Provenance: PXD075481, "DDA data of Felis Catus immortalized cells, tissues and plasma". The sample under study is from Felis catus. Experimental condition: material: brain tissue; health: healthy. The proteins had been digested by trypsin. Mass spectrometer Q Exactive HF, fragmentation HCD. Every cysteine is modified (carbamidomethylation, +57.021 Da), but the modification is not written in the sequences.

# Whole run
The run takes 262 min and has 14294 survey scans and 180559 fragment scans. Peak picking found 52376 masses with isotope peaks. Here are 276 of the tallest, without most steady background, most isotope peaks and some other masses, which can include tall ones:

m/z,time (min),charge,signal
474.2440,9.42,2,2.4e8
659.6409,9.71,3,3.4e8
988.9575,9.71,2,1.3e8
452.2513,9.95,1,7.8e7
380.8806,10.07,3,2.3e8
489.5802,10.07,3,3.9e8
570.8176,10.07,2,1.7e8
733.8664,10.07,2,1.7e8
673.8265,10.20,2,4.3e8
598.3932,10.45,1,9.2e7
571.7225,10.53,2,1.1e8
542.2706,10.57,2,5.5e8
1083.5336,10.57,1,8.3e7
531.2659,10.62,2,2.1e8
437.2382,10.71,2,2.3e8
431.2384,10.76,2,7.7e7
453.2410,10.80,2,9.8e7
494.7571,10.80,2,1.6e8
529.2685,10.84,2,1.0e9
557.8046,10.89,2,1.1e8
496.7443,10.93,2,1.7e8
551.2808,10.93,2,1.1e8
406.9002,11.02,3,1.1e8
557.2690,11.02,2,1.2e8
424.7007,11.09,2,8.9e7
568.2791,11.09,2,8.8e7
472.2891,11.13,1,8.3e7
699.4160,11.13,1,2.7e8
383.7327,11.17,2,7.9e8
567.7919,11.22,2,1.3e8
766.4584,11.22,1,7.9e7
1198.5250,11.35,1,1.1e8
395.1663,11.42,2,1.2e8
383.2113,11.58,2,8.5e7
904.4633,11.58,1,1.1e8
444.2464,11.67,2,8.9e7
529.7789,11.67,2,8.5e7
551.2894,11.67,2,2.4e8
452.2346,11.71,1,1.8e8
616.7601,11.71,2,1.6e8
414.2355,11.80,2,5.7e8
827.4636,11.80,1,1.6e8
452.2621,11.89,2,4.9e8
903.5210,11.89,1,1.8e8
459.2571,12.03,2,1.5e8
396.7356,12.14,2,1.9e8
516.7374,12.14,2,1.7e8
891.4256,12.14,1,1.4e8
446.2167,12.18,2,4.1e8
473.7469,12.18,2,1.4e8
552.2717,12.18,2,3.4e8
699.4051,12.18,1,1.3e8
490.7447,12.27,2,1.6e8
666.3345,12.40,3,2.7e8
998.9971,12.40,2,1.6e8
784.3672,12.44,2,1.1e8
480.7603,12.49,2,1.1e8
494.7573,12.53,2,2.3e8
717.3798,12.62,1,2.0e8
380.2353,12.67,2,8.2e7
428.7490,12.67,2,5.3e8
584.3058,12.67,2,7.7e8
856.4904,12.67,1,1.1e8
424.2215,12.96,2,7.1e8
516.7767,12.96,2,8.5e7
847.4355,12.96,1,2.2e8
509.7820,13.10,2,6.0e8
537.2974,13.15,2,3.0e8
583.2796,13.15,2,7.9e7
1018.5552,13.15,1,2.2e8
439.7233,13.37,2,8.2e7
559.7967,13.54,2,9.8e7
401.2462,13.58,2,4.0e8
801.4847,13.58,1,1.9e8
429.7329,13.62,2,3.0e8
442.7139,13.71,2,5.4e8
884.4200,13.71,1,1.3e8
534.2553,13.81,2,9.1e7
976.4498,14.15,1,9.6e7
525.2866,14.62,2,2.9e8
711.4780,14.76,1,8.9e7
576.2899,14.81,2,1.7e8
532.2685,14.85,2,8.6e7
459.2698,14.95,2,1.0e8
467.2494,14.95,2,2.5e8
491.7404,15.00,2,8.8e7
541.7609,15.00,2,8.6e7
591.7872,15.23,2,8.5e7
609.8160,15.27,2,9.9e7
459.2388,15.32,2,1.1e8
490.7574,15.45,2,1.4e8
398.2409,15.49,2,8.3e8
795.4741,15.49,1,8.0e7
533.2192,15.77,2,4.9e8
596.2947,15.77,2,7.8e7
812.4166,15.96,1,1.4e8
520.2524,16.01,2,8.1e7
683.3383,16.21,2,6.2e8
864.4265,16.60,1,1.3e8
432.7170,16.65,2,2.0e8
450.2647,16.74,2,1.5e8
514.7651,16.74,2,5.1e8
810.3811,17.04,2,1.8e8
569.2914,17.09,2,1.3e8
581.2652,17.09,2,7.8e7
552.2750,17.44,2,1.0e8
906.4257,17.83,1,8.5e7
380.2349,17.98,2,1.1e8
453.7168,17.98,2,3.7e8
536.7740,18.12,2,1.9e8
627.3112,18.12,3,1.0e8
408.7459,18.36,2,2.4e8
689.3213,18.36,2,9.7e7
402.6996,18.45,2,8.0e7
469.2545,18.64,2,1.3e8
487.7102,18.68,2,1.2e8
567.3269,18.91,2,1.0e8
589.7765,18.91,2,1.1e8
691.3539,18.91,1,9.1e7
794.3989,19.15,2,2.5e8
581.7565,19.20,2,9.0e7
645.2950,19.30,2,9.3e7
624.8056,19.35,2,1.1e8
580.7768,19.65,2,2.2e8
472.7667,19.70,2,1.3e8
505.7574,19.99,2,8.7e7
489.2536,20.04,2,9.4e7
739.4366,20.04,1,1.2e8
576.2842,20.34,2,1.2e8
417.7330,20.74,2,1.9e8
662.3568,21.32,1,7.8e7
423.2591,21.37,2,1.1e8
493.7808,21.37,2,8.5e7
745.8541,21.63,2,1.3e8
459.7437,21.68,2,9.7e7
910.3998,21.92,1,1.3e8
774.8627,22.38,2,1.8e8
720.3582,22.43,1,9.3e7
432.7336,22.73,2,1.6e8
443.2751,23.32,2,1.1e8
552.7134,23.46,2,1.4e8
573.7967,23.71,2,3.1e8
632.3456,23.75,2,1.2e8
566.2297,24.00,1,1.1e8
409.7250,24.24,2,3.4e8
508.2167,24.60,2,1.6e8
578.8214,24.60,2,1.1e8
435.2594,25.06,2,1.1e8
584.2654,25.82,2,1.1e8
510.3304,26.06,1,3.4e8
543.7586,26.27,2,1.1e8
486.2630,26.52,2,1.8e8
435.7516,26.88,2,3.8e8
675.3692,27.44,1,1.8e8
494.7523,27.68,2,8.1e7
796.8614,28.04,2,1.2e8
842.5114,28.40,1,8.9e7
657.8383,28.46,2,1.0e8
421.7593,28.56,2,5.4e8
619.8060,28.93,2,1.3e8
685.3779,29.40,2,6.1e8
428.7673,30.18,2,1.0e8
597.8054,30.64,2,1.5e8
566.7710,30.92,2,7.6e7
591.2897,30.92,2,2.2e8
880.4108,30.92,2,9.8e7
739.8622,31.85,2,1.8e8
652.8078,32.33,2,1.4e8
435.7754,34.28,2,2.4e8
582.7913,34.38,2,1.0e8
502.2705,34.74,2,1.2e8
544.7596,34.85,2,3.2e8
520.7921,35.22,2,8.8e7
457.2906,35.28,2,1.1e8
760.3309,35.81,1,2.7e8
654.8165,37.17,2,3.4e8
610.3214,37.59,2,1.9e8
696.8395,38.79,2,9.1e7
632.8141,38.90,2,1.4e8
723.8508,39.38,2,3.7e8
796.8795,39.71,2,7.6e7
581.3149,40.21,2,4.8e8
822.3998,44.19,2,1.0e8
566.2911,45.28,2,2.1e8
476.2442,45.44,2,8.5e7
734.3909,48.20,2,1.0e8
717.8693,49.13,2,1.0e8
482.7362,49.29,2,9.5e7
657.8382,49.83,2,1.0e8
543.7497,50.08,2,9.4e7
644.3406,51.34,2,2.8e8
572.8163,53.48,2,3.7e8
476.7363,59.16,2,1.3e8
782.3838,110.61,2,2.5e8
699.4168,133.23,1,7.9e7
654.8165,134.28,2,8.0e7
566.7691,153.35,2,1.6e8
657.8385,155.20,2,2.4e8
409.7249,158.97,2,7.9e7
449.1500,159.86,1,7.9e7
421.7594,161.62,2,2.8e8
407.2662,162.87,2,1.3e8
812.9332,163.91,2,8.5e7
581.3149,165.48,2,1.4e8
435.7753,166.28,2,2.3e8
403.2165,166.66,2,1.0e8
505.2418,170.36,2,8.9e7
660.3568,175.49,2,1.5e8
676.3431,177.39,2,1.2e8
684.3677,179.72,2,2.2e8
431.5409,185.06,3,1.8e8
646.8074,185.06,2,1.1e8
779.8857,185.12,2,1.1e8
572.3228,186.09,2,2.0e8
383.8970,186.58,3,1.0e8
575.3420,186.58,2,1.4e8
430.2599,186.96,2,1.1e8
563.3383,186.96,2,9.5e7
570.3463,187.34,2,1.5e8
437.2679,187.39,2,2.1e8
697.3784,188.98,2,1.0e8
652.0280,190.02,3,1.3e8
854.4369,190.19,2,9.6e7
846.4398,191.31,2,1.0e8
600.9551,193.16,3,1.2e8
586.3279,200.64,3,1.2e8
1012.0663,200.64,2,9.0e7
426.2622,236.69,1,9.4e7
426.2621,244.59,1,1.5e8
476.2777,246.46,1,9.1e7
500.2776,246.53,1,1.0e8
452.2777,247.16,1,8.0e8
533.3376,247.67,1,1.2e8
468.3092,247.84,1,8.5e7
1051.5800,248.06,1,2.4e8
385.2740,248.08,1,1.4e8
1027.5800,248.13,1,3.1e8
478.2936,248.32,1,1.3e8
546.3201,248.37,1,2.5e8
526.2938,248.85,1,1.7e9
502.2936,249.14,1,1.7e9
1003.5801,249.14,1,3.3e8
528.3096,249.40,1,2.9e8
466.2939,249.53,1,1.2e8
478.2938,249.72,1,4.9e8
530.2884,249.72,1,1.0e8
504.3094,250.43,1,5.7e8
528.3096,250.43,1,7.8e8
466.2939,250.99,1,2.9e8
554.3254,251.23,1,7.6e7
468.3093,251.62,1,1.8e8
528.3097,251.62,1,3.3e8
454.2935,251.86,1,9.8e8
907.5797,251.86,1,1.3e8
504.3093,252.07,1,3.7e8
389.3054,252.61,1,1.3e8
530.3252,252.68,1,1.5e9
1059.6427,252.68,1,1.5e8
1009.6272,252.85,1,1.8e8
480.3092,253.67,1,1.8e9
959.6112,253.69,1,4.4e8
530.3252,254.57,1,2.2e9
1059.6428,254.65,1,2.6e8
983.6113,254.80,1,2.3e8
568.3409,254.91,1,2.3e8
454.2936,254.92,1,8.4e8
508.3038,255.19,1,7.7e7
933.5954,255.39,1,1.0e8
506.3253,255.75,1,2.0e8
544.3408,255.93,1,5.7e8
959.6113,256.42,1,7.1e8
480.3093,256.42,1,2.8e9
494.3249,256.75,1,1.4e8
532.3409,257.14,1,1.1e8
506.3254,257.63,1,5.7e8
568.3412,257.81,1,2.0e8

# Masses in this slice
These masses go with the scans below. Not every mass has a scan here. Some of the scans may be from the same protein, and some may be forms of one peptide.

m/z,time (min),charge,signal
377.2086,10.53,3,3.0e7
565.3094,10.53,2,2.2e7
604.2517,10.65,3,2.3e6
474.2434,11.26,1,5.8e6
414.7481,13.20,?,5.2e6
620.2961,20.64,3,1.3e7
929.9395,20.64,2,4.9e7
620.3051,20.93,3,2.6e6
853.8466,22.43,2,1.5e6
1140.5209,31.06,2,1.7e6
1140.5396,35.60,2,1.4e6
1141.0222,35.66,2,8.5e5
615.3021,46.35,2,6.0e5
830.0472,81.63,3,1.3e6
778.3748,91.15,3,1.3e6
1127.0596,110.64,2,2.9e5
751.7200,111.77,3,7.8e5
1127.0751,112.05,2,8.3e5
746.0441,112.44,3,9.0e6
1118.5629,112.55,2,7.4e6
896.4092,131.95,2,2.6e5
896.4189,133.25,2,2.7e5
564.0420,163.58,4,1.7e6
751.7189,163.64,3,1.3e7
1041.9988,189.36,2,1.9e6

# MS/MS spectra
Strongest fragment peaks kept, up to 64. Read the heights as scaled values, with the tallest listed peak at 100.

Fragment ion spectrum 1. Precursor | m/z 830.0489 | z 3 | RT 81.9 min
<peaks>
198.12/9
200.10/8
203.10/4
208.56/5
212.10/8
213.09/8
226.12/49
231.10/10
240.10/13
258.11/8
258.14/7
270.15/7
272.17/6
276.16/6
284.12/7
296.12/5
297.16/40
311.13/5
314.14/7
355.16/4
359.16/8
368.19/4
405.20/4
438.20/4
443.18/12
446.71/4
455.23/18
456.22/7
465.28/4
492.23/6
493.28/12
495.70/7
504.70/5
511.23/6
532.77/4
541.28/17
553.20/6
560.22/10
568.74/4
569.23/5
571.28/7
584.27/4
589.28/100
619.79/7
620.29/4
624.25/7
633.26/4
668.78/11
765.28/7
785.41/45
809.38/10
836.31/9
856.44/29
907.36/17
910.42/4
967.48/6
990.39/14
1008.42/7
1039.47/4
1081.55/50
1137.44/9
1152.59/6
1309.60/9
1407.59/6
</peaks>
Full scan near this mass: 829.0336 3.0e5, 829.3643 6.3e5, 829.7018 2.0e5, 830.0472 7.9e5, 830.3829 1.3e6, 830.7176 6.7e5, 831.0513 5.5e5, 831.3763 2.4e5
Possible peptides:
1. KGEGT[+79.9663]PDAATEQAAPQAPVPSEEK, 90%
Source protein: Neuromodulin (GAP43, Q6S9D9)
Labelled peaks:
- 198.12: PQ-CO internal
- 200.10: QA internal
- 203.10: y3++
- 213.09: PD internal
- 226.12: PQ internal
- 231.10: TE internal
- 240.10: EQ-H2O internal
- 258.11: EQ internal
- 258.14: y2-H2O
- 276.16: y2
- 284.12: PDA internal
- 296.12: PSE-H2O internal
- 297.16: b3-H2O
- 314.14: PSE internal
- 355.16: b4-NH3
- 359.16: TEQ internal
- 368.19: QAAP internal
- 405.20: y3
- 443.18: PSEE internal
- 455.23: b5-H3PO4
- 492.23: y4
- 493.28: PQAPV internal
- 495.70: b10-H2O++
- 504.70: b10++
- 532.77: y10-NH3++
- 541.28: y10++
- 553.20: b5
- 560.22: b11-H2O++
- 569.23: b11++
- 571.28: y5-H2O
- 584.27: b12-H3PO4++
- 589.28: y5
- 619.79: b13-H3PO4++
- 624.25: b12-H2O++
- 633.26: b12++
- 668.78: b13++
- 765.28: b7
- 785.41: y7
- 809.38: b9-H3PO4
- 836.31: b8
- 856.44: y8
- 907.36: b9
- 910.42: b10-H3PO4
- 967.48: y9-NH3
- 990.39: b10-H2O
- 1008.42: b10
- 1039.47: b11-H3PO4
- 1081.55: y10
- 1137.44: b11
- 1152.59: y11
- 1309.60: b14-H3PO4
- 1407.59: b14

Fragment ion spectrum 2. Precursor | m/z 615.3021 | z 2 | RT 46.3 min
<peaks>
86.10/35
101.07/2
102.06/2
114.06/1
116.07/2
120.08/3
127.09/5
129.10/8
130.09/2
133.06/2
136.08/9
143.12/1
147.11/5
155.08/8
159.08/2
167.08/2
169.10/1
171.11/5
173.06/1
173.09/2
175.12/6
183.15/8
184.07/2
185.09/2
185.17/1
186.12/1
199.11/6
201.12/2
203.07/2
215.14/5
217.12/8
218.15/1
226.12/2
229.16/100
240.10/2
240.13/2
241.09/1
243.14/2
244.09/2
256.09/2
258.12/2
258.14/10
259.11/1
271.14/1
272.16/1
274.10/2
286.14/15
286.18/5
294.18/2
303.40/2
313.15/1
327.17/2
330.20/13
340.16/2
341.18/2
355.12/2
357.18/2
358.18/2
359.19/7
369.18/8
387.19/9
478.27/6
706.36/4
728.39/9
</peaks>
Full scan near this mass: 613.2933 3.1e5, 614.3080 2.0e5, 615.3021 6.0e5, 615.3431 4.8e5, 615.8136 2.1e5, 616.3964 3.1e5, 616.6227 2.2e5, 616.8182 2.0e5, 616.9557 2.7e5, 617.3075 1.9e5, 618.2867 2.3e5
Possible peptides: none found

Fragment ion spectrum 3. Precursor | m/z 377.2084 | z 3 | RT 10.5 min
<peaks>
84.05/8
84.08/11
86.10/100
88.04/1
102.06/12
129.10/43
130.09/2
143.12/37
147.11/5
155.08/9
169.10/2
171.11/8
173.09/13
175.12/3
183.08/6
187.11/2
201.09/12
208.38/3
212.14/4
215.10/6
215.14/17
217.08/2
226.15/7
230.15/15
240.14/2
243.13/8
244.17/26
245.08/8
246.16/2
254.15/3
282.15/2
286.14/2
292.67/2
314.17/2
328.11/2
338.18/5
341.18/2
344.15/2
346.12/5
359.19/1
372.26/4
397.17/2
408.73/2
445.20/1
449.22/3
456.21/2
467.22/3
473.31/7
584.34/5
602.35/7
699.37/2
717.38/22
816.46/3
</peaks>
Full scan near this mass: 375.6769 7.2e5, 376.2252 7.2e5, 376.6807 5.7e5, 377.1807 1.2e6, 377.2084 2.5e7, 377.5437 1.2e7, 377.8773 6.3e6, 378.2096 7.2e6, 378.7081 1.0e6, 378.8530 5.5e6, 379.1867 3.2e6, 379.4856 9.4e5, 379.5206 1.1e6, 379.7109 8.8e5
Possible peptides:
1. IEAVDETKPK, 99%
Source protein: Neuromodulin (GAP43, Q6S9D9)
Labelled peaks:
- 84.05: imm. E-H2O
- 84.08: imm. K-NH3
- 86.10: imm. L/I
- 88.04: imm. D
- 102.06: imm. E
- 129.10: y1-H2O
- 130.09: y1-NH3
- 143.12: AV-CO internal
- 147.11: y1
- 171.11: AV internal
- 173.09: EA-CO internal
- 183.08: EA-H2O internal
- 187.11: VD-CO internal
- 201.09: EA internal
- 212.14: TK-H2O internal
- 215.10: VD internal
- 215.14: a2
- 217.08: DE-CO internal
- 226.15: y2-H2O
- 230.15: TK internal
- 243.13: b2
- 244.17: y2
- 245.08: DE internal
- 286.14: AVD internal
- 292.67: y5-H2O++
- 314.17: b3
- 328.11: DET-H2O internal
- 344.15: VDE internal
- 346.12: DET internal
- 359.19: y6++
- 372.26: y3
- 408.73: y7++
- 473.31: y4
- 584.34: y5-H2O
- 602.35: y5
- 699.37: y6-H2O
- 717.38: y6
- 816.46: y7

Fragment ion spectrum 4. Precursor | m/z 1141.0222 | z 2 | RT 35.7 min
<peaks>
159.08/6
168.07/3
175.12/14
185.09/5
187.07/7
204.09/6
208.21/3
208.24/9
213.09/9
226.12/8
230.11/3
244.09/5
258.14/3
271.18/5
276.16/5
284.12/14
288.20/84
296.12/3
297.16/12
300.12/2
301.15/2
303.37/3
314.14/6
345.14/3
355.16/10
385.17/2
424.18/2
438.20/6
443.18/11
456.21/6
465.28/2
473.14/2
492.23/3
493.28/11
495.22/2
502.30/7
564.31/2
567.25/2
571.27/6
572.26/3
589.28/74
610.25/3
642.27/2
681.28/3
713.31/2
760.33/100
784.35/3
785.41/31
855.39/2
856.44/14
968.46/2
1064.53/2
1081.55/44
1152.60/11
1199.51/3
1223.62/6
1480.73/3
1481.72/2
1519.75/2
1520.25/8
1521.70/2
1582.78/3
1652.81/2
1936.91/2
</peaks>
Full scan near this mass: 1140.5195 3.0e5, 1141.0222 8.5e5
Possible peptides:
1. GEGTPDAATEQAAPQAPVPSEEK via the M+1 peak, 65%
2. GEGTPDAATEQ[+0.9840]AAPQAPVPSEEK, 25%
The extra dalton could be deamidation or an isotope peak.
Source protein: Neuromodulin (GAP43, Q6S9D9)
Labelled peaks (top candidate):
- 159.08: a2
- 187.07: b2
- 244.09: b3
- 258.14: y2-H2O
- 276.16: y2
- 284.12: PDA internal
- 296.12: TPD-H2O internal
- 297.16: APQ internal
- 314.14: TPD internal
- 345.14: b4
- 355.16: PDAA internal
- 385.17: EGTP internal
- 424.18: b5-H2O
- 443.18: PSEE internal
- 456.21: PDAAT internal
- 492.23: y4
- 493.28: PQAPV internal
- 571.27: y5-H2O
- 572.26: y5-NH3
- 589.28: y5
- 610.25: b7-H2O
- 681.28: b8-H2O
- 785.41: y7
- 856.44: y8
- 968.46: y19++
- 1064.53: y10-NH3
- 1081.55: y10
- 1152.60: y11
- 1199.51: b13
- 1223.62: y12
- 1480.73: y14
- 1652.81: y16

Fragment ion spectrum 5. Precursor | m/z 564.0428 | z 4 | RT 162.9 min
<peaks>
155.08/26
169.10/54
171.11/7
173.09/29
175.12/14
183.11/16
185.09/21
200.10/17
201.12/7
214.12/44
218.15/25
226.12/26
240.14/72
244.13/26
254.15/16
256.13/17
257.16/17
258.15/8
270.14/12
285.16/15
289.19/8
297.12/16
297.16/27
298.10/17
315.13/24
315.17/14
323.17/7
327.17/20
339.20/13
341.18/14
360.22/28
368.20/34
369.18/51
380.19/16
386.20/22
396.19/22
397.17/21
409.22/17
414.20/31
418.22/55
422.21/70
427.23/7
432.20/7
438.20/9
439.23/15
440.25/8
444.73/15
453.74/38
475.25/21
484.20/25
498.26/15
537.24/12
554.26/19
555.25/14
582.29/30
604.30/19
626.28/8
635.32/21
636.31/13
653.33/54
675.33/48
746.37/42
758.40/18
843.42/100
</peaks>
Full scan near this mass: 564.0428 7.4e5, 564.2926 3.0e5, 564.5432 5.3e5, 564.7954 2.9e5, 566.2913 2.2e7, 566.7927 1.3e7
Possible peptides:
1. QADVPAAVTAAAAATTPAAEDAAAK, 99%
Source protein: Neuromodulin (GAP43, Q6S9D9)
Labelled peaks:
- 155.08: TA-H2O internal
- 169.10: PA internal
- 171.11: AV internal
- 173.09: TA internal
- 200.10: b2
- 201.12: y2-NH3
- 214.12: AAA internal
- 218.15: y2
- 226.12: TAA-H2O internal
- 240.14: PAA internal
- 244.13: TAA internal
- 270.14: TPA internal
- 285.16: AAAA internal
- 289.19: y3
- 297.12: b3-H2O
- 298.10: b3-NH3
- 315.13: b3
- 315.17: TAAA internal
- 339.20: VPAA internal
- 341.18: TPAA internal
- 360.22: y4
- 369.18: PAAE internal
- 386.20: a4
- 396.19: b4-H2O
- 397.17: b4-NH3
- 414.20: b4
- 422.21: y9++
- 440.25: PAAVT internal
- 475.25: y5
- 484.20: PAAED internal
- 582.29: b6
- 604.30: y6
- 635.32: b7-H2O
- 653.33: b7
- 675.33: y7
- 746.37: y8
- 843.42: y9

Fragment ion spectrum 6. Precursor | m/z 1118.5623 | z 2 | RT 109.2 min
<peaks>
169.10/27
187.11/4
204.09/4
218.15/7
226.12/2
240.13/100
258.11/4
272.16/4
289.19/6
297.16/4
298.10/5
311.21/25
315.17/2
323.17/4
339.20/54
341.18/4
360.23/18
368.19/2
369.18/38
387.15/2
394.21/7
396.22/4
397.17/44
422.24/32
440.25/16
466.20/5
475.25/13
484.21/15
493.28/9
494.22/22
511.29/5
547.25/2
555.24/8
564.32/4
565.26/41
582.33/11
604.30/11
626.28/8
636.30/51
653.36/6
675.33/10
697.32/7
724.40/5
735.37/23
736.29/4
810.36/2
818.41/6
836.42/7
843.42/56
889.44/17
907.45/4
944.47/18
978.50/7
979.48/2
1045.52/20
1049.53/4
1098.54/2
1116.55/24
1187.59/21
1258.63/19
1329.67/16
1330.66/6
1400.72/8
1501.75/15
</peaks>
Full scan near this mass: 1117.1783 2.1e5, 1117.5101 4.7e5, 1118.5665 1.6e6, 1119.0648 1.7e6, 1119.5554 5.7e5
Compared with scan 5, the neutral mass is about 17.03 Da lighter. Shared peaks include scan 5's y2, y3, y4, y5, y6, y7 and y9. Shifted by that mass: that scan's b3 to 298.10, b4 to 397.17, b6 to 565.26, b7 to 636.30.
Possible peptides:
1. [-17.0265]-QADVPAAVTAAAAATTPAAEDAAAK, 99%
Source protein: Neuromodulin (GAP43, Q6S9D9)
Labelled peaks:
- 169.10: PA internal
- 218.15: y2
- 240.13: PAA internal
- 258.11: DAA internal
- 272.16: y3-NH3
- 289.19: y3
- 298.10: b3
- 315.17: TAAA internal
- 339.20: VPAA internal
- 341.18: TPAA internal
- 360.23: y4
- 369.18: a4
- 387.15: AAED internal
- 397.17: b4
- 440.25: PAAVT internal
- 475.25: y5
- 484.21: PAAED internal
- 494.22: b5
- 511.29: PAAVTA internal
- 547.25: b6-H2O
- 565.26: b6
- 604.30: y6
- 636.30: b7
- 675.33: y7
- 735.37: b8
- 818.41: b9-H2O
- 836.42: b9
- 843.42: y9
- 889.44: b10-H2O
- 907.45: b10
- 944.47: y10
- 1045.52: y11
- 1049.53: b12
- 1098.54: y12-H2O
- 1116.55: y12
- 1187.59: y13
- 1258.63: y14
- 1329.67: y15
- 1400.72: y16
- 1501.75: y17

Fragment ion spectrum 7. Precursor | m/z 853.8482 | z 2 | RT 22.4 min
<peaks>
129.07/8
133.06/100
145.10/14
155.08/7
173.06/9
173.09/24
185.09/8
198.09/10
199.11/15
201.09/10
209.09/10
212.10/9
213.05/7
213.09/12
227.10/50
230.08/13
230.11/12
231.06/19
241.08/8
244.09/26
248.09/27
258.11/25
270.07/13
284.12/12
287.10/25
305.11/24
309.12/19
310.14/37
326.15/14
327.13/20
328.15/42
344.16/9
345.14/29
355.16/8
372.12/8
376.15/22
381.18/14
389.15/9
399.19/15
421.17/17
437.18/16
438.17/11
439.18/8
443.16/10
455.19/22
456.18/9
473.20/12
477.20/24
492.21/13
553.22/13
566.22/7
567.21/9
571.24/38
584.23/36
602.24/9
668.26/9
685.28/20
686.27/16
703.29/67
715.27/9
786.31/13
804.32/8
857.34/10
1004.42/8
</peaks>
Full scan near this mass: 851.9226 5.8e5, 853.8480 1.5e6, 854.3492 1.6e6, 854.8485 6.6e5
Possible peptides:
1. EGGTQEMAAEPETAGDN, 99%
Source protein: Raftlin, lipid raft linker 1 (RFTN1, A0ABI7YM21)
Labelled peaks:
- 129.07: AG internal
- 133.06: y1
- 145.10: TA-CO internal
- 155.08: TA-H2O internal
- 173.06: GD internal
- 173.09: TA internal
- 199.11: EP-CO internal
- 201.09: AE internal
- 209.09: EP-H2O internal
- 212.10: TQ-H2O internal
- 227.10: EP internal
- 230.08: y2-H2O
- 230.11: TQ internal
- 231.06: y2-NH3
- 244.09: b3
- 248.09: y2
- 258.11: QE internal
- 287.10: y3-H2O
- 305.11: y3
- 310.14: PET-H2O internal
- 327.13: b4-H2O
- 328.15: PET internal
- 344.16: GGTQ internal
- 345.14: b4
- 376.15: y4
- 389.15: QEM internal
- 399.19: PETA internal
- 455.19: b5-H2O
- 456.18: b5-NH3
- 473.20: b5
- 477.20: y5
- 571.24: PETAGD internal
- 584.23: b6-H2O
- 602.24: b6
- 685.28: y7-H2O
- 686.27: y7-NH3
- 703.29: y7
- 715.27: b7-H2O
- 786.31: b8-H2O
- 804.32: b8
- 857.34: b9-H2O

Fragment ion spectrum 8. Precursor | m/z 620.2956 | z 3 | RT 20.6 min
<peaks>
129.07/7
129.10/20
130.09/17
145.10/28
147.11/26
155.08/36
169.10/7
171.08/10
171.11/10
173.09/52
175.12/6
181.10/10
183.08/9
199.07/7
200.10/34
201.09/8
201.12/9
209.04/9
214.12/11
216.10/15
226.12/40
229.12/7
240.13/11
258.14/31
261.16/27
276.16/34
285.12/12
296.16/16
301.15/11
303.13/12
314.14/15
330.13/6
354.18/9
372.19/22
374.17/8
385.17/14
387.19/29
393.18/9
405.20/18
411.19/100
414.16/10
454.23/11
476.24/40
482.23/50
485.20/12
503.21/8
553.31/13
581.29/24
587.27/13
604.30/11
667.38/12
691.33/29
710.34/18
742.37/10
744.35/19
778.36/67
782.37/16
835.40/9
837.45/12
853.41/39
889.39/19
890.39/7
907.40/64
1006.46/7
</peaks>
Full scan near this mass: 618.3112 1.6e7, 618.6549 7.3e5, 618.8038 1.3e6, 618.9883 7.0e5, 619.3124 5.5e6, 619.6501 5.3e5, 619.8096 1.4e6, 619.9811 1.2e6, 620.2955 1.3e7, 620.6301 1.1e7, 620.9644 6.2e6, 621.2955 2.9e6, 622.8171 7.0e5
Possible peptides:
1. ATAQPPTDAVESSQAEEK, 99%
Source protein: Neuromodulin (GAP43, Q6S9D9)
Labelled peaks:
- 129.10: y1-H2O
- 130.09: y1-NH3
- 145.10: a2
- 147.11: y1
- 155.08: b2-H2O
- 171.11: AV internal
- 173.09: b2
- 183.08: AE-H2O internal
- 200.10: AQ internal
- 201.09: AE internal
- 201.12: VE-CO internal
- 216.10: SQ internal
- 226.12: b3-H2O
- 229.12: VE internal
- 258.14: y2-H2O
- 276.16: y2
- 285.12: SSQ-H2O internal
- 296.16: PPT internal
- 301.15: TAQ internal
- 303.13: SSQ internal
- 314.14: PTD internal
- 330.13: AEE internal
- 354.18: b4-H2O
- 372.19: b4
- 374.17: SSQA internal
- 385.17: PTDA internal
- 387.19: y3-H2O
- 405.20: y3
- 411.19: PPTD internal
- 476.24: y4
- 482.23: PPTDA internal
- 581.29: PPTDAV internal
- 587.27: y5-NH3
- 604.30: y5
- 691.33: y6
- 744.35: y14++
- 778.36: y7
- 782.37: b8
- 835.40: b9-H2O
- 853.41: b9
- 889.39: y8-H2O
- 907.40: y8
- 1006.46: y9

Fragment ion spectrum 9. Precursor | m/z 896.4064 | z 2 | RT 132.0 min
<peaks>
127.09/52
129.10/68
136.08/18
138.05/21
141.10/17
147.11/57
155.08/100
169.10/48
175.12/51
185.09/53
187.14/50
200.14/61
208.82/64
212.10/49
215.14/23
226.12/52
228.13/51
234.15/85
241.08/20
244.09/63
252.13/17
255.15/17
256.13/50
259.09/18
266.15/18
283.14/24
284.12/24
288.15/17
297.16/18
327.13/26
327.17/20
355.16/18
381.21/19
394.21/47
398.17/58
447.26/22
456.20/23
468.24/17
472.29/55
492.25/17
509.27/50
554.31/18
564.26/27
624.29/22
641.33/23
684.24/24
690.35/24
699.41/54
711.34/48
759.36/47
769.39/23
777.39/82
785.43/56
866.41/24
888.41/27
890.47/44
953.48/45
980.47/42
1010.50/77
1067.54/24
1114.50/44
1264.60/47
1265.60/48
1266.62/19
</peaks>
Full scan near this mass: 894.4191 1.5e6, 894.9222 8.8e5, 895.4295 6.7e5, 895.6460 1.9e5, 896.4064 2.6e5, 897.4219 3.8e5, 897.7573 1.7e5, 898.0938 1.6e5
Possible peptides:
1. [-17.0265]-QAEENEKNLEDQFSK, 99%
Source protein: Raftlin, lipid raft linker 1 (RFTN1, A0ABI7YM21)
Labelled peaks:
- 129.10: y1-H2O
- 147.11: y1
- 155.08: a2
- 234.15: y2
- 284.12: a3
- 381.21: y3
- 398.17: b7-NH3++
- 492.25: y4-NH3
- 509.27: y4
- 624.29: y5
- 684.24: b6
- 866.41: y7
- 980.47: y8

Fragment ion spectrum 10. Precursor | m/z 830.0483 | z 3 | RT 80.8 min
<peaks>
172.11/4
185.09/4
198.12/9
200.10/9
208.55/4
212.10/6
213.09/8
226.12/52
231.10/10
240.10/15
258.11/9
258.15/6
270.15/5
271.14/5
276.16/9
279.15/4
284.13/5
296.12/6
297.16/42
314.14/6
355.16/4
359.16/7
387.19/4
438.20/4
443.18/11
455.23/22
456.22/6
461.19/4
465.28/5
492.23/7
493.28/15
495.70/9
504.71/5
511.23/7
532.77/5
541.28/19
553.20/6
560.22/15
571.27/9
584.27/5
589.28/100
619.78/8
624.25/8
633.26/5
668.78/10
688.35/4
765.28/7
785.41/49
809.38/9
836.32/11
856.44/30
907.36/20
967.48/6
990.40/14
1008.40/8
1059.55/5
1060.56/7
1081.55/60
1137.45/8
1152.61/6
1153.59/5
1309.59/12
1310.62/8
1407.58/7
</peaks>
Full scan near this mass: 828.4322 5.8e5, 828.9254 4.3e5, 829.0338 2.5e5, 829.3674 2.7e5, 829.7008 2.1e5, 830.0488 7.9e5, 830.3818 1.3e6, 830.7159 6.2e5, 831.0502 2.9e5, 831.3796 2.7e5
The same precursor as scan 1. Recurring here: that scan's b14, y2, y4, y5, y7, y8, y10 and y10++.
Possible peptides:
1. KGEGT[+79.9663]PDAATEQAAPQAPVPSEEK, 90%
Source protein: Neuromodulin (GAP43, Q6S9D9)
Labelled peaks:
- 172.11: QA-CO internal
- 185.09: PS internal
- 198.12: PQ-CO internal
- 200.10: QA internal
- 213.09: PD internal
- 226.12: PQ internal
- 231.10: TE internal
- 240.10: EQ-H2O internal
- 258.11: EQ internal
- 258.15: y2-H2O
- 271.14: QAA internal
- 276.16: y2
- 284.13: PDA internal
- 296.12: PSE-H2O internal
- 297.16: b3-H2O
- 314.14: PSE internal
- 355.16: b4-NH3
- 359.16: TEQ internal
- 387.19: y3-H2O
- 443.18: PSEE internal
- 455.23: b5-H3PO4
- 492.23: y4
- 493.28: PQAPV internal
- 495.70: b10-H2O++
- 504.71: b10++
- 532.77: y10-NH3++
- 541.28: y10++
- 553.20: b5
- 560.22: b11-H2O++
- 571.27: y5-H2O
- 584.27: b12-H3PO4++
- 589.28: y5
- 619.78: b13-H3PO4++
- 624.25: b12-H2O++
- 633.26: b12++
- 668.78: b13++
- 688.35: y6
- 765.28: b7
- 785.41: y7
- 809.38: b9-H3PO4
- 836.32: b8
- 856.44: y8
- 907.36: b9
- 967.48: y9-NH3
- 990.40: b10-H2O
- 1008.40: b10
- 1081.55: y10
- 1137.45: b11
- 1309.59: b14-H3PO4
- 1407.58: b14

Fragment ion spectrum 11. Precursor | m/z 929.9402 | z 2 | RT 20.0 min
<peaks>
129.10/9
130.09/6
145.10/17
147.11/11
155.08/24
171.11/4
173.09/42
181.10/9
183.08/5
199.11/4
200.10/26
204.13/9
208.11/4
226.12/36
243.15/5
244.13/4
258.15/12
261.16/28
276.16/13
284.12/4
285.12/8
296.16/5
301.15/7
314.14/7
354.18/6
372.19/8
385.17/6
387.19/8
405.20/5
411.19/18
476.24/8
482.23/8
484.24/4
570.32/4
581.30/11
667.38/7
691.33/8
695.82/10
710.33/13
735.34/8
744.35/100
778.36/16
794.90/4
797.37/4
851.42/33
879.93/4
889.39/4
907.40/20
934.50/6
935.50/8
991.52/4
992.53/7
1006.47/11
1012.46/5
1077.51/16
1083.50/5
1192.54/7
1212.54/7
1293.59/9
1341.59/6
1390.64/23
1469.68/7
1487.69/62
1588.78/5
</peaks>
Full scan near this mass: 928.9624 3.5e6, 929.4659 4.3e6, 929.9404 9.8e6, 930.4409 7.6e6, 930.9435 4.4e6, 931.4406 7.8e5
The same neutral mass as scan 8, at another charge. The peaks in common include that scan's y2, y3, y4, y6, y7, y8, y9 and y14++.
Possible peptides:
1. ATAQPPTDAVESSQAEEK, 99%
Source protein: Neuromodulin (GAP43, Q6S9D9)
Labelled peaks:
- 129.10: y1-H2O
- 130.09: y1-NH3
- 145.10: a2
- 147.11: y1
- 155.08: b2-H2O
- 171.11: AV internal
- 173.09: b2
- 181.10: PT-H2O internal
- 199.11: PT internal
- 200.10: AQ internal
- 226.12: b3-H2O
- 244.13: b3
- 258.15: y2-H2O
- 276.16: y2
- 296.16: PPT internal
- 301.15: TAQ internal
- 314.14: PTD internal
- 354.18: b4-H2O
- 372.19: b4
- 385.17: PTDA internal
- 387.19: y3-H2O
- 405.20: y3
- 411.19: PPTD internal
- 476.24: y4
- 482.23: PPTDA internal
- 484.24: PTDAV internal
- 581.30: PPTDAV internal
- 691.33: y6
- 695.82: y13++
- 735.34: y14-H2O++
- 744.35: y14++
- 778.36: y7
- 889.39: y8-H2O
- 907.40: y8
- 1006.47: y9
- 1077.51: y10
- 1192.54: y11
- 1293.59: y12
- 1390.64: y13
- 1469.68: y14-H2O
- 1487.69: y14

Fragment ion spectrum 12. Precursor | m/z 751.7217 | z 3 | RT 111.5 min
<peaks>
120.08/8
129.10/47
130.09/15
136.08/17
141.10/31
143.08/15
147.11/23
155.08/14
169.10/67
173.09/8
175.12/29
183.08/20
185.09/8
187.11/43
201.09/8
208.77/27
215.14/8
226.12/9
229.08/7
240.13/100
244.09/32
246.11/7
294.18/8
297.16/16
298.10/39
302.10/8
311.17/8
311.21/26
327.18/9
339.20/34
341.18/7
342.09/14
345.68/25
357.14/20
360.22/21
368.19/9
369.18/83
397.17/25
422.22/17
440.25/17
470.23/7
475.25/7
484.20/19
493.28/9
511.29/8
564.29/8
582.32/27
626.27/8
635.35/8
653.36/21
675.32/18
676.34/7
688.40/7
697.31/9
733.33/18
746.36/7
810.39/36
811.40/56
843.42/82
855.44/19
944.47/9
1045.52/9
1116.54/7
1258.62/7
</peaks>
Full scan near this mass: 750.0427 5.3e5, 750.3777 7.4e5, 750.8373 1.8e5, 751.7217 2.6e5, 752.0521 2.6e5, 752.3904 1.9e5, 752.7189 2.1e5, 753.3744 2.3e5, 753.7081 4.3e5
Same neutral mass as scan 5, at another charge, but 51 min earlier. Shared peaks include that scan's y4, y5, y7, y8, y9 and y9++.
Possible peptides:
1. QADVPAAVTAAAAATTPAAEDAAAK, 90%
Source protein: Neuromodulin (GAP43, Q6S9D9)
Labelled peaks:
- 129.10: y1-H2O
- 130.09: y1-NH3
- 147.11: y1
- 183.08: b2-NH3
- 240.13: PAA internal
- 298.10: b3-NH3
- 339.20: VPAA internal
- 341.18: TPAA internal
- 360.22: y4
- 369.18: PAAE internal
- 397.17: b4-NH3
- 422.22: y9++
- 440.25: PAAVT internal
- 475.25: y5
- 484.20: PAAED internal
- 511.29: PAAVTA internal
- 675.32: y7
- 746.36: y8
- 843.42: y9
- 944.47: y10
- 1045.52: y11
- 1116.54: y12
- 1258.62: y14

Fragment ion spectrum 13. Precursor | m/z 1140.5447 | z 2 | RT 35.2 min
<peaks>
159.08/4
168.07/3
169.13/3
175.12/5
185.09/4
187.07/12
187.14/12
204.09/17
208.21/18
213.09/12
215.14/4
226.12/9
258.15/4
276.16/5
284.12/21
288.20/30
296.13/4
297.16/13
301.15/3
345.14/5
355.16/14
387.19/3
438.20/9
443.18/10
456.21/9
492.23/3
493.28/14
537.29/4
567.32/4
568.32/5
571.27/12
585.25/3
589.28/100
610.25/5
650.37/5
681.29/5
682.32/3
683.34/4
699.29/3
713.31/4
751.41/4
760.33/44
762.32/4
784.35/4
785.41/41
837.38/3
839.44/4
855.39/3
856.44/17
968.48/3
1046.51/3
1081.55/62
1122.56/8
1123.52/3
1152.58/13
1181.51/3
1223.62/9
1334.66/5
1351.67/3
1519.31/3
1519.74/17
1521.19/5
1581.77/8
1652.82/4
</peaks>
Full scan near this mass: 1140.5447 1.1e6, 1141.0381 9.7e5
Compared with scan 10, the neutral mass is about 208.05 Da lighter. Recurring here: that scan's y2, y4, y5, y7, y8 and y10. Shifted by that mass: scan 10's b5 to 345.14 (b4 here), b9 to 699.29 (b8 here).
Possible peptides:
1. GEGTPDAATEQAAPQAPVPSEEK, 99%
Source protein: Neuromodulin (GAP43, Q6S9D9)
Labelled peaks:
- 159.08: a2
- 185.09: PS internal
- 187.07: b2
- 213.09: PD internal
- 226.12: PQ internal
- 258.15: y2-H2O
- 276.16: y2
- 284.12: PDA internal
- 297.16: APQ internal
- 345.14: b4
- 355.16: PDAA internal
- 387.19: y3-H2O
- 443.18: PSEE internal
- 456.21: PDAAT internal
- 492.23: y4
- 493.28: PQAPV internal
- 571.27: y5-H2O
- 585.25: PDAATE internal
- 589.28: y5
- 610.25: b7-H2O
- 681.29: b8-H2O
- 699.29: b8
- 785.41: y7
- 856.44: y8
- 968.48: y19++
- 1081.55: y10
- 1152.58: y11
- 1181.51: b13-H2O
- 1223.62: y12
- 1334.66: y13-NH3
- 1351.67: y13
- 1581.77: y15
- 1652.82: y16

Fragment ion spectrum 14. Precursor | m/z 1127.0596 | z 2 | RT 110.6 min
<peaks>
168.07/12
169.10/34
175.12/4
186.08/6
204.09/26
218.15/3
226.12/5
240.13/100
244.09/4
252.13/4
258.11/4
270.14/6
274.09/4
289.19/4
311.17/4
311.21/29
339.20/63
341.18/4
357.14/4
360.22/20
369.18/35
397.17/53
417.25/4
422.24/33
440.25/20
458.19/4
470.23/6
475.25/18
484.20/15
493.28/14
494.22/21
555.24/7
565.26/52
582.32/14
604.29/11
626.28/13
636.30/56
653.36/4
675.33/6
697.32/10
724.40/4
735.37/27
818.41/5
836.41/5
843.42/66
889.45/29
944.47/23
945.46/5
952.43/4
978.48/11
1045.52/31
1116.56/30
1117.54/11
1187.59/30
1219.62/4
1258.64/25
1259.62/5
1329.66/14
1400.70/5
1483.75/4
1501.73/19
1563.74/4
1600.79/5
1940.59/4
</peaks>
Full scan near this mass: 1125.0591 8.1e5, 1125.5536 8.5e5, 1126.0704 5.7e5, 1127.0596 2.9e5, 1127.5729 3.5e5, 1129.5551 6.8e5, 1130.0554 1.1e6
The same neutral mass as scan 5, in a different charge state, but 52 min earlier. Shared peaks include that scan's y2, y3, y4, y5, y6, y7 and y9.
Possible peptides:
1. QADVPAAVTAAAAATTPAAEDAAAK, 90%
Source protein: Neuromodulin (GAP43, Q6S9D9)
Labelled peaks:
- 169.10: PA internal
- 218.15: y2
- 240.13: PAA internal
- 252.13: TPA-H2O internal
- 258.11: DAA internal
- 270.14: TPA internal
- 289.19: y3
- 339.20: VPAA internal
- 341.18: TPAA internal
- 360.22: y4
- 369.18: PAAE internal
- 397.17: b4-NH3
- 440.25: PAAVT internal
- 475.25: y5
- 484.20: PAAED internal
- 494.22: b5-NH3
- 555.24: PAAEDA internal
- 565.26: b6-NH3
- 604.29: y6
- 636.30: b7-NH3
- 675.33: y7
- 735.37: b8-NH3
- 836.41: b9-NH3
- 843.42: y9
- 944.47: y10
- 978.48: b11-NH3
- 1045.52: y11
- 1116.56: y12
- 1187.59: y13
- 1258.64: y14
- 1329.66: y15
- 1400.70: y16
- 1483.75: y17-H2O
- 1501.73: y17
- 1600.79: y18

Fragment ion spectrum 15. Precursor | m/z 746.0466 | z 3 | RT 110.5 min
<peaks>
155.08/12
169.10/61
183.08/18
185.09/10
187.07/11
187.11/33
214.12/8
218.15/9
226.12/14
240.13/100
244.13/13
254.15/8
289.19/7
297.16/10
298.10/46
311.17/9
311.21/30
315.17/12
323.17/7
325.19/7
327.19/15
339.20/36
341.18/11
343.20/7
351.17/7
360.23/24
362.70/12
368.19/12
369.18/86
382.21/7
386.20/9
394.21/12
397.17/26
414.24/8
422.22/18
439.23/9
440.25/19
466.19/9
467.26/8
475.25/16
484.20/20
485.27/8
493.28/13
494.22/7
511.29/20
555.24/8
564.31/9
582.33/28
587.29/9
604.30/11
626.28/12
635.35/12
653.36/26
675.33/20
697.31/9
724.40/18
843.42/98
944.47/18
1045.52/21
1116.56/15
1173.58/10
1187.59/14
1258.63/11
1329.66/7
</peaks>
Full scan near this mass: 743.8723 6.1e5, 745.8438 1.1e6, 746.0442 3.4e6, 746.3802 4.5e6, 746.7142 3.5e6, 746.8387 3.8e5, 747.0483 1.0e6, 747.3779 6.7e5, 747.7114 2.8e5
The same neutral mass as scan 6, at another charge. Recurring here: scan 6's y7, y9, y10, y11, y12, y13, y14 and y15.
Possible peptides:
1. [-17.0265]-QADVPAAVTAAAAATTPAAEDAAAK, 99%
Source protein: Neuromodulin (GAP43, Q6S9D9)
Labelled peaks:
- 155.08: a2
- 183.08: b2
- 214.12: AAA internal
- 218.15: y2
- 226.12: TAA-H2O internal
- 240.13: PAA internal
- 244.13: TAA internal
- 289.19: y3
- 298.10: b3
- 315.17: TAAA internal
- 339.20: VPAA internal
- 341.18: TPAA internal
- 343.20: y4-NH3
- 360.23: y4
- 369.18: a4
- 397.17: b4
- 440.25: PAAVT internal
- 475.25: y5
- 484.20: PAAED internal
- 511.29: PAAVTA internal
- 555.24: PAAEDA internal
- 604.30: y6
- 675.33: y7
- 843.42: y9
- 944.47: y10
- 1045.52: y11
- 1116.56: y12
- 1173.58: b14-H2O
- 1187.59: y13
- 1258.63: y14
- 1329.66: y15

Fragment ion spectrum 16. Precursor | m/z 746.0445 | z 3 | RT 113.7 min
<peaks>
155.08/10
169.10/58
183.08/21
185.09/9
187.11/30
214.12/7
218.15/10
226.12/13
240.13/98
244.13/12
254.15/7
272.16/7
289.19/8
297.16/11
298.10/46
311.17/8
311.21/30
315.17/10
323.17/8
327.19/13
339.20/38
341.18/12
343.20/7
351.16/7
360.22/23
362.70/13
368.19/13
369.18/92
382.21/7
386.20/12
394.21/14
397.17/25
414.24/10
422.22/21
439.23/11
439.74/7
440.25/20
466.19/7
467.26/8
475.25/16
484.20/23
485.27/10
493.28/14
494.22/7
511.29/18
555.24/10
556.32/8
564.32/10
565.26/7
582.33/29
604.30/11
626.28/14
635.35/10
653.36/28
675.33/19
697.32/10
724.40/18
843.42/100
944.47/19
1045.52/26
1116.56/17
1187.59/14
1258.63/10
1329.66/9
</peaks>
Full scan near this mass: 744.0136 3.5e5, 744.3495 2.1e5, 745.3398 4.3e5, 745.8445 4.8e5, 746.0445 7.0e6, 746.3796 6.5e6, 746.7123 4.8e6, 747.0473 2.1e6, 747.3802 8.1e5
Same neutral mass as scan 6, in a different charge state, but 4 min later. Recurring here: scan 6's y7, y9, y10, y11, y12, y13, y14 and y15.
Possible peptides:
1. [-17.0265]-QADVPAAVTAAAAATTPAAEDAAAK, 99%
Source protein: Neuromodulin (GAP43, Q6S9D9)
Labelled peaks:
- 155.08: a2
- 183.08: b2
- 214.12: AAA internal
- 218.15: y2
- 226.12: TAA-H2O internal
- 240.13: PAA internal
- 244.13: TAA internal
- 272.16: y3-NH3
- 289.19: y3
- 298.10: b3
- 315.17: TAAA internal
- 339.20: VPAA internal
- 341.18: TPAA internal
- 343.20: y4-NH3
- 360.22: y4
- 369.18: a4
- 397.17: b4
- 422.22: y9++
- 440.25: PAAVT internal
- 475.25: y5
- 484.20: PAAED internal
- 511.29: PAAVTA internal
- 555.24: PAAEDA internal
- 565.26: b6
- 604.30: y6
- 675.33: y7
- 843.42: y9
- 944.47: y10
- 1045.52: y11
- 1116.56: y12
- 1187.59: y13
- 1258.63: y14
- 1329.66: y15

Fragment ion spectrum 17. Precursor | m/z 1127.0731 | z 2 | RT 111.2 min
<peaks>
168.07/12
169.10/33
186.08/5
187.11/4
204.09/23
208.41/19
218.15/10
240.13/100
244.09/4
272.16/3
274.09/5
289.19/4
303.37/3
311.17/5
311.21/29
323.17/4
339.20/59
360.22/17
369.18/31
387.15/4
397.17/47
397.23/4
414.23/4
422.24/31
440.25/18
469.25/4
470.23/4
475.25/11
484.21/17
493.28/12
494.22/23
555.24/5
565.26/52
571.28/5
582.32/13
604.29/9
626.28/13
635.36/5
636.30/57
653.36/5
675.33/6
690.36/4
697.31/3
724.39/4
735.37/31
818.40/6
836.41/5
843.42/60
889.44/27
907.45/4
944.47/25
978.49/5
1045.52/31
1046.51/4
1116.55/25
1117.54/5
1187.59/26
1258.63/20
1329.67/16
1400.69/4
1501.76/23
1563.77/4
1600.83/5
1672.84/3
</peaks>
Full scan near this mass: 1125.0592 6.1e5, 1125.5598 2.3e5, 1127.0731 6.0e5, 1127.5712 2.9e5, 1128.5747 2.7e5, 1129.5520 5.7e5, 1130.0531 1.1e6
Same neutral mass as scan 5, at another charge, but 52 min earlier. Shared peaks include that scan's y2, y3, y4, y5, y6, y7 and y9.
Possible peptides:
1. QADVPAAVTAAAAATTPAAEDAAAK, 99%
Source protein: Neuromodulin (GAP43, Q6S9D9)
Labelled peaks:
- 169.10: PA internal
- 218.15: y2
- 240.13: PAA internal
- 272.16: y3-NH3
- 289.19: y3
- 339.20: VPAA internal
- 360.22: y4
- 369.18: PAAE internal
- 387.15: AAED internal
- 397.17: b4-NH3
- 440.25: PAAVT internal
- 475.25: y5
- 484.21: PAAED internal
- 494.22: b5-NH3
- 555.24: PAAEDA internal
- 565.26: b6-NH3
- 604.29: y6
- 636.30: b7-NH3
- 675.33: y7
- 735.37: b8-NH3
- 836.41: b9-NH3
- 843.42: y9
- 907.45: b10-NH3
- 944.47: y10
- 978.49: b11-NH3
- 1045.52: y11
- 1116.55: y12
- 1187.59: y13
- 1258.63: y14
- 1329.67: y15
- 1400.69: y16
- 1501.76: y17
- 1600.83: y18

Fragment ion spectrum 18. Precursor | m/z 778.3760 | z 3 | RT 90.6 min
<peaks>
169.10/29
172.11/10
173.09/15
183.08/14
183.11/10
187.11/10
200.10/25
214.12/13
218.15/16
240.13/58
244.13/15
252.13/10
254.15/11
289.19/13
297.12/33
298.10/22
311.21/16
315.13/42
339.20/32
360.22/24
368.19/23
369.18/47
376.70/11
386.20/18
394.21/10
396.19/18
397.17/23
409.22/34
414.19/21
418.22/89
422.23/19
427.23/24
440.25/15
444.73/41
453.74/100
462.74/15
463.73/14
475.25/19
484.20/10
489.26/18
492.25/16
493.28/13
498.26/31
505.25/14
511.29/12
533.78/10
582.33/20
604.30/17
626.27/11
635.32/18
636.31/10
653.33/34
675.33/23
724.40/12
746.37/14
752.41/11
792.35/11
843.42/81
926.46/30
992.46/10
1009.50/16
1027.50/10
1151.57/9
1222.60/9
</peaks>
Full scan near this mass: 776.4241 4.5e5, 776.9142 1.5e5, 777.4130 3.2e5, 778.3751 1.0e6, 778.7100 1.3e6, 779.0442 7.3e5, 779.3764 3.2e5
Against scan 12, the neutral mass is about 79.96 Da heavier. Recurring here: scan 12's y4, y5, y7, y8 and y9.
Possible peptides:
1. QADVPAAVTAAAAATT[+79.9663]PAAEDAAAK, 95%
Source protein: Neuromodulin (GAP43, Q6S9D9)
Labelled peaks:
- 172.11: a2
- 183.08: b2-NH3
- 200.10: b2
- 214.12: AAA internal
- 218.15: y2
- 240.13: PAA internal
- 244.13: TAA internal
- 289.19: y3
- 297.12: b3-H2O
- 298.10: b3-NH3
- 315.13: b3
- 339.20: VPAA internal
- 360.22: y4
- 369.18: PAAE internal
- 386.20: a4
- 396.19: b4-H2O
- 397.17: b4-NH3
- 414.19: b4
- 440.25: PAAVT internal
- 463.73: y10-H3PO4++
- 475.25: y5
- 484.20: PAAED internal
- 511.29: PAAVTA internal
- 604.30: y6
- 635.32: b7-H2O
- 653.33: b7
- 675.33: y7
- 746.37: y8
- 843.42: y9
- 926.46: y10-H3PO4
- 1027.50: y11-H3PO4

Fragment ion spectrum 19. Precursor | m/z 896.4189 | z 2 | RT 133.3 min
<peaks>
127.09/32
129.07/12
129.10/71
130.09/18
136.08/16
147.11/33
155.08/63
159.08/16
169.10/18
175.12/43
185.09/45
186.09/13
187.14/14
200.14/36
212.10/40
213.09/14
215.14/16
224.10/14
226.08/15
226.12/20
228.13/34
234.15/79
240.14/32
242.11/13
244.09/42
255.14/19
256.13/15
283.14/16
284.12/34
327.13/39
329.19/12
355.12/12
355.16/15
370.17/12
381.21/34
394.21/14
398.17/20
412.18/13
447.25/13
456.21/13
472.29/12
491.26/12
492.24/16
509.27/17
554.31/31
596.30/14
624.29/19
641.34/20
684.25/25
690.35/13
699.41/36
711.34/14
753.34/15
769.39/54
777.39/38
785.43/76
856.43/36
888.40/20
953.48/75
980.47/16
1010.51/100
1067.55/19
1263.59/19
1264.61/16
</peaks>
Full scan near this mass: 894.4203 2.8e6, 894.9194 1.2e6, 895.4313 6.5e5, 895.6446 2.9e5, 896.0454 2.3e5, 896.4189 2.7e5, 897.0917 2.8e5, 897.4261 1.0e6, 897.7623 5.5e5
The same precursor as scan 9. Recurring here: scan 9's b6, y1, y2, y3, y4, y5 and y8.
Possible peptides:
1. [-17.0265]-QAEENEKNLEDQFSK, 99%
Source protein: Raftlin, lipid raft linker 1 (RFTN1, A0ABI7YM21)
Labelled peaks:
- 129.10: y1-H2O
- 130.09: y1-NH3
- 147.11: y1
- 155.08: a2
- 234.15: y2
- 284.12: a3
- 381.21: y3
- 398.17: b7-NH3++
- 491.26: y4-H2O
- 492.24: y4-NH3
- 509.27: y4
- 624.29: y5
- 684.25: b6
- 753.34: y6
- 980.47: y8

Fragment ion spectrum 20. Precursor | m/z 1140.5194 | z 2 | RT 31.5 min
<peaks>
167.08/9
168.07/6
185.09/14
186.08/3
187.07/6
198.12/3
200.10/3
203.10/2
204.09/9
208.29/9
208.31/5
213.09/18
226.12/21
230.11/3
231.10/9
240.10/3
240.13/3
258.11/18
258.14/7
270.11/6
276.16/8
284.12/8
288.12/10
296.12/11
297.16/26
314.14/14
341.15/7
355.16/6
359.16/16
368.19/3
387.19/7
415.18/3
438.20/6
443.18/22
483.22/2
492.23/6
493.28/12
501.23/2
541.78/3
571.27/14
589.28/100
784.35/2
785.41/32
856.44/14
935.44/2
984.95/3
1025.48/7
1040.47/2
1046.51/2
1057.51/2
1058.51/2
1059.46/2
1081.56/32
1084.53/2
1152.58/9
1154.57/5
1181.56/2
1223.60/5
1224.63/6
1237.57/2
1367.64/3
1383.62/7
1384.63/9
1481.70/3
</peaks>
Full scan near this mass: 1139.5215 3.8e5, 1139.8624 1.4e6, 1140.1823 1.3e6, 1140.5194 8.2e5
The same precursor as scan 13, but 4 min earlier. The peaks in common include scan 13's y2, y4, y5, y7, y8, y10, y11 and y12.
Possible peptides:
1. GEGTPDAATEQAAPQAPVPSEEK, 75%
2. GETGPDAATEQAAPQAPVPSEEK, 15%
The peaks leave doubt about the order of one residue pair.
Source protein: Neuromodulin (GAP43, Q6S9D9), if the peptide is right
Labelled peaks (top candidate):
- 167.08: PS-H2O internal
- 185.09: PS internal
- 187.07: b2
- 198.12: PQ-CO internal
- 200.10: QA internal
- 203.10: TE-CO internal
- 213.09: PD internal
- 226.12: PQ internal
- 230.11: EQ-CO internal
- 231.10: TE internal
- 240.10: EQ-H2O internal
- 240.13: AAP internal
- 258.11: EQ internal
- 258.14: y2-H2O
- 270.11: EGT-H2O internal
- 276.16: y2
- 284.12: PDA internal
- 288.12: EGT internal
- 296.12: TPD-H2O internal
- 297.16: APQ internal
- 314.14: TPD internal
- 341.15: TEQ-H2O internal
- 355.16: PDAA internal
- 359.16: TEQ internal
- 368.19: QAAP internal
- 387.19: y3-H2O
- 443.18: PSEE internal
- 492.23: y4
- 493.28: PQAPV internal
- 571.27: y5-H2O
- 589.28: y5
- 785.41: y7
- 856.44: y8
- 1081.56: y10
- 1152.58: y11
- 1223.60: y12

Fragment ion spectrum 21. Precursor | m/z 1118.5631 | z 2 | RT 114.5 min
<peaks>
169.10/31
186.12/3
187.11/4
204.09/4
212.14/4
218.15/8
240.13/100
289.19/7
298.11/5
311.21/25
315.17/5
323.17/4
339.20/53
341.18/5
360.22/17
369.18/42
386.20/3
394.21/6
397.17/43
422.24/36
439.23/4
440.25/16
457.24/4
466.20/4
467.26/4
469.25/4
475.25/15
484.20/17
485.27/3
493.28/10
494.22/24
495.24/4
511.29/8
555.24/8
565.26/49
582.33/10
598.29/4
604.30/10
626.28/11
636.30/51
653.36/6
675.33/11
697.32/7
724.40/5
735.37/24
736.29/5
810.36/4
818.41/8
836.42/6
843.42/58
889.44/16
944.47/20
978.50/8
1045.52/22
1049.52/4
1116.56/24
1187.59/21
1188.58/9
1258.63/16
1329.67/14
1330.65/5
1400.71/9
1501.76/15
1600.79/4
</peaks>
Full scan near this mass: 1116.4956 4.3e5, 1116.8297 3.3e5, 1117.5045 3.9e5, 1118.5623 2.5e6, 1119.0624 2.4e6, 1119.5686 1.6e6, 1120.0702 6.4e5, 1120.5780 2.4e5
The same neutral mass as scan 16, in a different charge state. Recurring here: that scan's y7, y9, y10, y11, y12, y13, y14 and y15.
Possible peptides:
1. [-17.0265]-QADVPAAVTAAAAATTPAAEDAAAK, 99%
Source protein: Neuromodulin (GAP43, Q6S9D9)
Labelled peaks:
- 169.10: PA internal
- 218.15: y2
- 240.13: PAA internal
- 289.19: y3
- 298.11: b3
- 315.17: TAAA internal
- 339.20: VPAA internal
- 341.18: TPAA internal
- 360.22: y4
- 369.18: a4
- 397.17: b4
- 440.25: PAAVT internal
- 457.24: y5-H2O
- 475.25: y5
- 484.20: PAAED internal
- 494.22: b5
- 511.29: PAAVTA internal
- 555.24: PAAEDA internal
- 565.26: b6
- 604.30: y6
- 636.30: b7
- 675.33: y7
- 735.37: b8
- 818.41: b9-H2O
- 836.42: b9
- 843.42: y9
- 889.44: b10-H2O
- 944.47: y10
- 978.50: b11
- 1045.52: y11
- 1049.52: b12
- 1116.56: y12
- 1187.59: y13
- 1258.63: y14
- 1329.67: y15
- 1400.71: y16
- 1501.76: y17

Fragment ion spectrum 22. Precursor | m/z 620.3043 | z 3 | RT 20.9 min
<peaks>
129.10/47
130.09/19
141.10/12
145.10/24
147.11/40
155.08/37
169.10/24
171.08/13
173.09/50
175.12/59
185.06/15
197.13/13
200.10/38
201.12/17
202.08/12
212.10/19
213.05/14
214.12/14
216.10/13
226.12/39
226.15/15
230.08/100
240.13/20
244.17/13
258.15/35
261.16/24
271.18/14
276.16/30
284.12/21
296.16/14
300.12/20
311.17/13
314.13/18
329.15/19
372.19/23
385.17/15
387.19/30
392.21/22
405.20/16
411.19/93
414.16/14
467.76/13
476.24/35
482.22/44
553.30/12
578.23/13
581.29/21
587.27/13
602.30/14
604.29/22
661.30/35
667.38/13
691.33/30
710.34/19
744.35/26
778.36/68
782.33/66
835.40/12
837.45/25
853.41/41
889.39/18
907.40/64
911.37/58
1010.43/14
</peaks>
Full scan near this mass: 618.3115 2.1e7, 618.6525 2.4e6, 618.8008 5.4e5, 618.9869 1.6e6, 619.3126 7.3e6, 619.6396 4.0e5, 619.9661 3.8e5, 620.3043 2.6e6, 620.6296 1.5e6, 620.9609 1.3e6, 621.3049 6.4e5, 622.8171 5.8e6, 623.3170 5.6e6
Same neutral mass as scan 11, at another charge. The peaks in common include that scan's y1, y2, y3, y4, y6, y7, y8 and y14++.
Possible peptides:
1. ATAQPPTDAVESSQAEEK, 90%
Source protein: Neuromodulin (GAP43, Q6S9D9)
Labelled peaks:
- 129.10: y1-H2O
- 130.09: y1-NH3
- 145.10: a2
- 147.11: y1
- 155.08: b2-H2O
- 173.09: b2
- 226.12: b3-H2O
- 258.15: y2-H2O
- 276.16: y2
- 296.16: PPT internal
- 314.13: PTD internal
- 329.15: QAE internal
- 372.19: b4
- 385.17: PTDA internal
- 387.19: y3-H2O
- 405.20: y3
- 411.19: PPTD internal
- 476.24: y4
- 482.22: PPTDA internal
- 581.29: PPTDAV internal
- 587.27: y5-NH3
- 604.29: y5
- 691.33: y6
- 744.35: y14++
- 778.36: y7
- 835.40: b9-H2O
- 853.41: b9
- 889.39: y8-H2O
- 907.40: y8

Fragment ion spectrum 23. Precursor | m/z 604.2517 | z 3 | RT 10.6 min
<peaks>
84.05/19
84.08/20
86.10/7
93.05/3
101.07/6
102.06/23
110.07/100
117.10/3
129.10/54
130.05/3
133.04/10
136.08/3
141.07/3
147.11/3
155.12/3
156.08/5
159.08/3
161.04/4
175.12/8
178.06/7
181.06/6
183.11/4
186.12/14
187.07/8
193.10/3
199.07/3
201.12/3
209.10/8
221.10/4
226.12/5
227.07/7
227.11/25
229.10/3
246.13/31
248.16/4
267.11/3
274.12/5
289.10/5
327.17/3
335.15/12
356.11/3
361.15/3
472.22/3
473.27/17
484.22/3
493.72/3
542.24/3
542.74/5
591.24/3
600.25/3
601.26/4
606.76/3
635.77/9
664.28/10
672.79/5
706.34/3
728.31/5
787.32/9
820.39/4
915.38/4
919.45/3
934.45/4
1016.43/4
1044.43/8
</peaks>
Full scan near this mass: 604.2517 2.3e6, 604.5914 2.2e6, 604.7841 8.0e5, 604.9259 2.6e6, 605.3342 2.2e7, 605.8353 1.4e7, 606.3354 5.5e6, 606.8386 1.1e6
Possible peptides:
1. [-17.0265]-QDEGKGEEREADQEHA, 99%
Source protein: Neuromodulin (GAP43, Q6S9D9)
Labelled peaks:
- 84.05: a1
- 84.08: imm. K-NH3
- 101.07: imm. Q
- 102.06: imm. E
- 110.07: imm. H
- 199.07: a2
- 209.10: y2-H2O
- 227.07: b2
- 227.11: y2
- 356.11: b3
- 472.22: GEER internal
- 484.22: y4
- 542.74: y9++
- 606.76: b11++
- 635.77: y11++
- 664.28: b12++
- 728.31: b13++

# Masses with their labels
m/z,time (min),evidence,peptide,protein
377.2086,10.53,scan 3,IEAVDETKPK,GAP43
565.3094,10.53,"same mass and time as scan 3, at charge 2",IEAVDETKPK,GAP43
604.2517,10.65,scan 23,[-17.0265]-QDEGKGEEREADQEHA,GAP43
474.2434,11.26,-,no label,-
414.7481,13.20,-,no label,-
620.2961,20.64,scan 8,ATAQPPTDAVESSQAEEK,GAP43
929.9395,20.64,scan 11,ATAQPPTDAVESSQAEEK,GAP43
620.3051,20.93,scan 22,ATAQPPTDAVESSQAEEK,GAP43
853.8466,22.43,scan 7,EGGTQEMAAEPETAGDN,RFTN1
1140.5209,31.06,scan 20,GEGTPDAATEQAAPQAPVPSEEK (uncertain),"GAP43, if the peptide is right"
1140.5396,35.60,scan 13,GEGTPDAATEQAAPQAPVPSEEK,GAP43
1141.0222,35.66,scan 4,GEGTPDAATEQAAPQAPVPSEEK via the M+1 peak (uncertain),GAP43
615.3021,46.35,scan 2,no label,-
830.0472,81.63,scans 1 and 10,KGEGT[+79.9663]PDAATEQAAPQAPVPSEEK,GAP43
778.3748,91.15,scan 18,QADVPAAVTAAAAATT[+79.9663]PAAEDAAAK,GAP43
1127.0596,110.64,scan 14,QADVPAAVTAAAAATTPAAEDAAAK,GAP43
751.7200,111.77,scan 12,QADVPAAVTAAAAATTPAAEDAAAK,GAP43
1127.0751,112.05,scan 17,QADVPAAVTAAAAATTPAAEDAAAK,GAP43
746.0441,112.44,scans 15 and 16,[-17.0265]-QADVPAAVTAAAAATTPAAEDAAAK,GAP43
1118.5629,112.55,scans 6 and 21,[-17.0265]-QADVPAAVTAAAAATTPAAEDAAAK,GAP43
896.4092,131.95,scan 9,[-17.0265]-QAEENEKNLEDQFSK,RFTN1
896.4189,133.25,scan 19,[-17.0265]-QAEENEKNLEDQFSK,RFTN1
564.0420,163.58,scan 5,QADVPAAVTAAAAATTPAAEDAAAK,GAP43
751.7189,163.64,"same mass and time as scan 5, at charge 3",QADVPAAVTAAAAATTPAAEDAAAK,GAP43
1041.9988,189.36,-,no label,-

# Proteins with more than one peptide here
- Scans 1, 3, 4, 5, 6, 8, 10, 11, 12, 13, 14, 15, 16, 17, 18, 21, 22 and 23: 6 peptides of Neuromodulin (GAP43, Q6S9D9). These scans cover residues 114-137, 170-222 and 227-242 of its 242 residues. Scan 20 may belong here too.
- Scans 7, 9 and 19: 2 peptides of Raftlin, lipid raft linker 1 (RFTN1, A0ABI7YM21). These scans cover residues 462-476 and 543-559 of its 559 residues.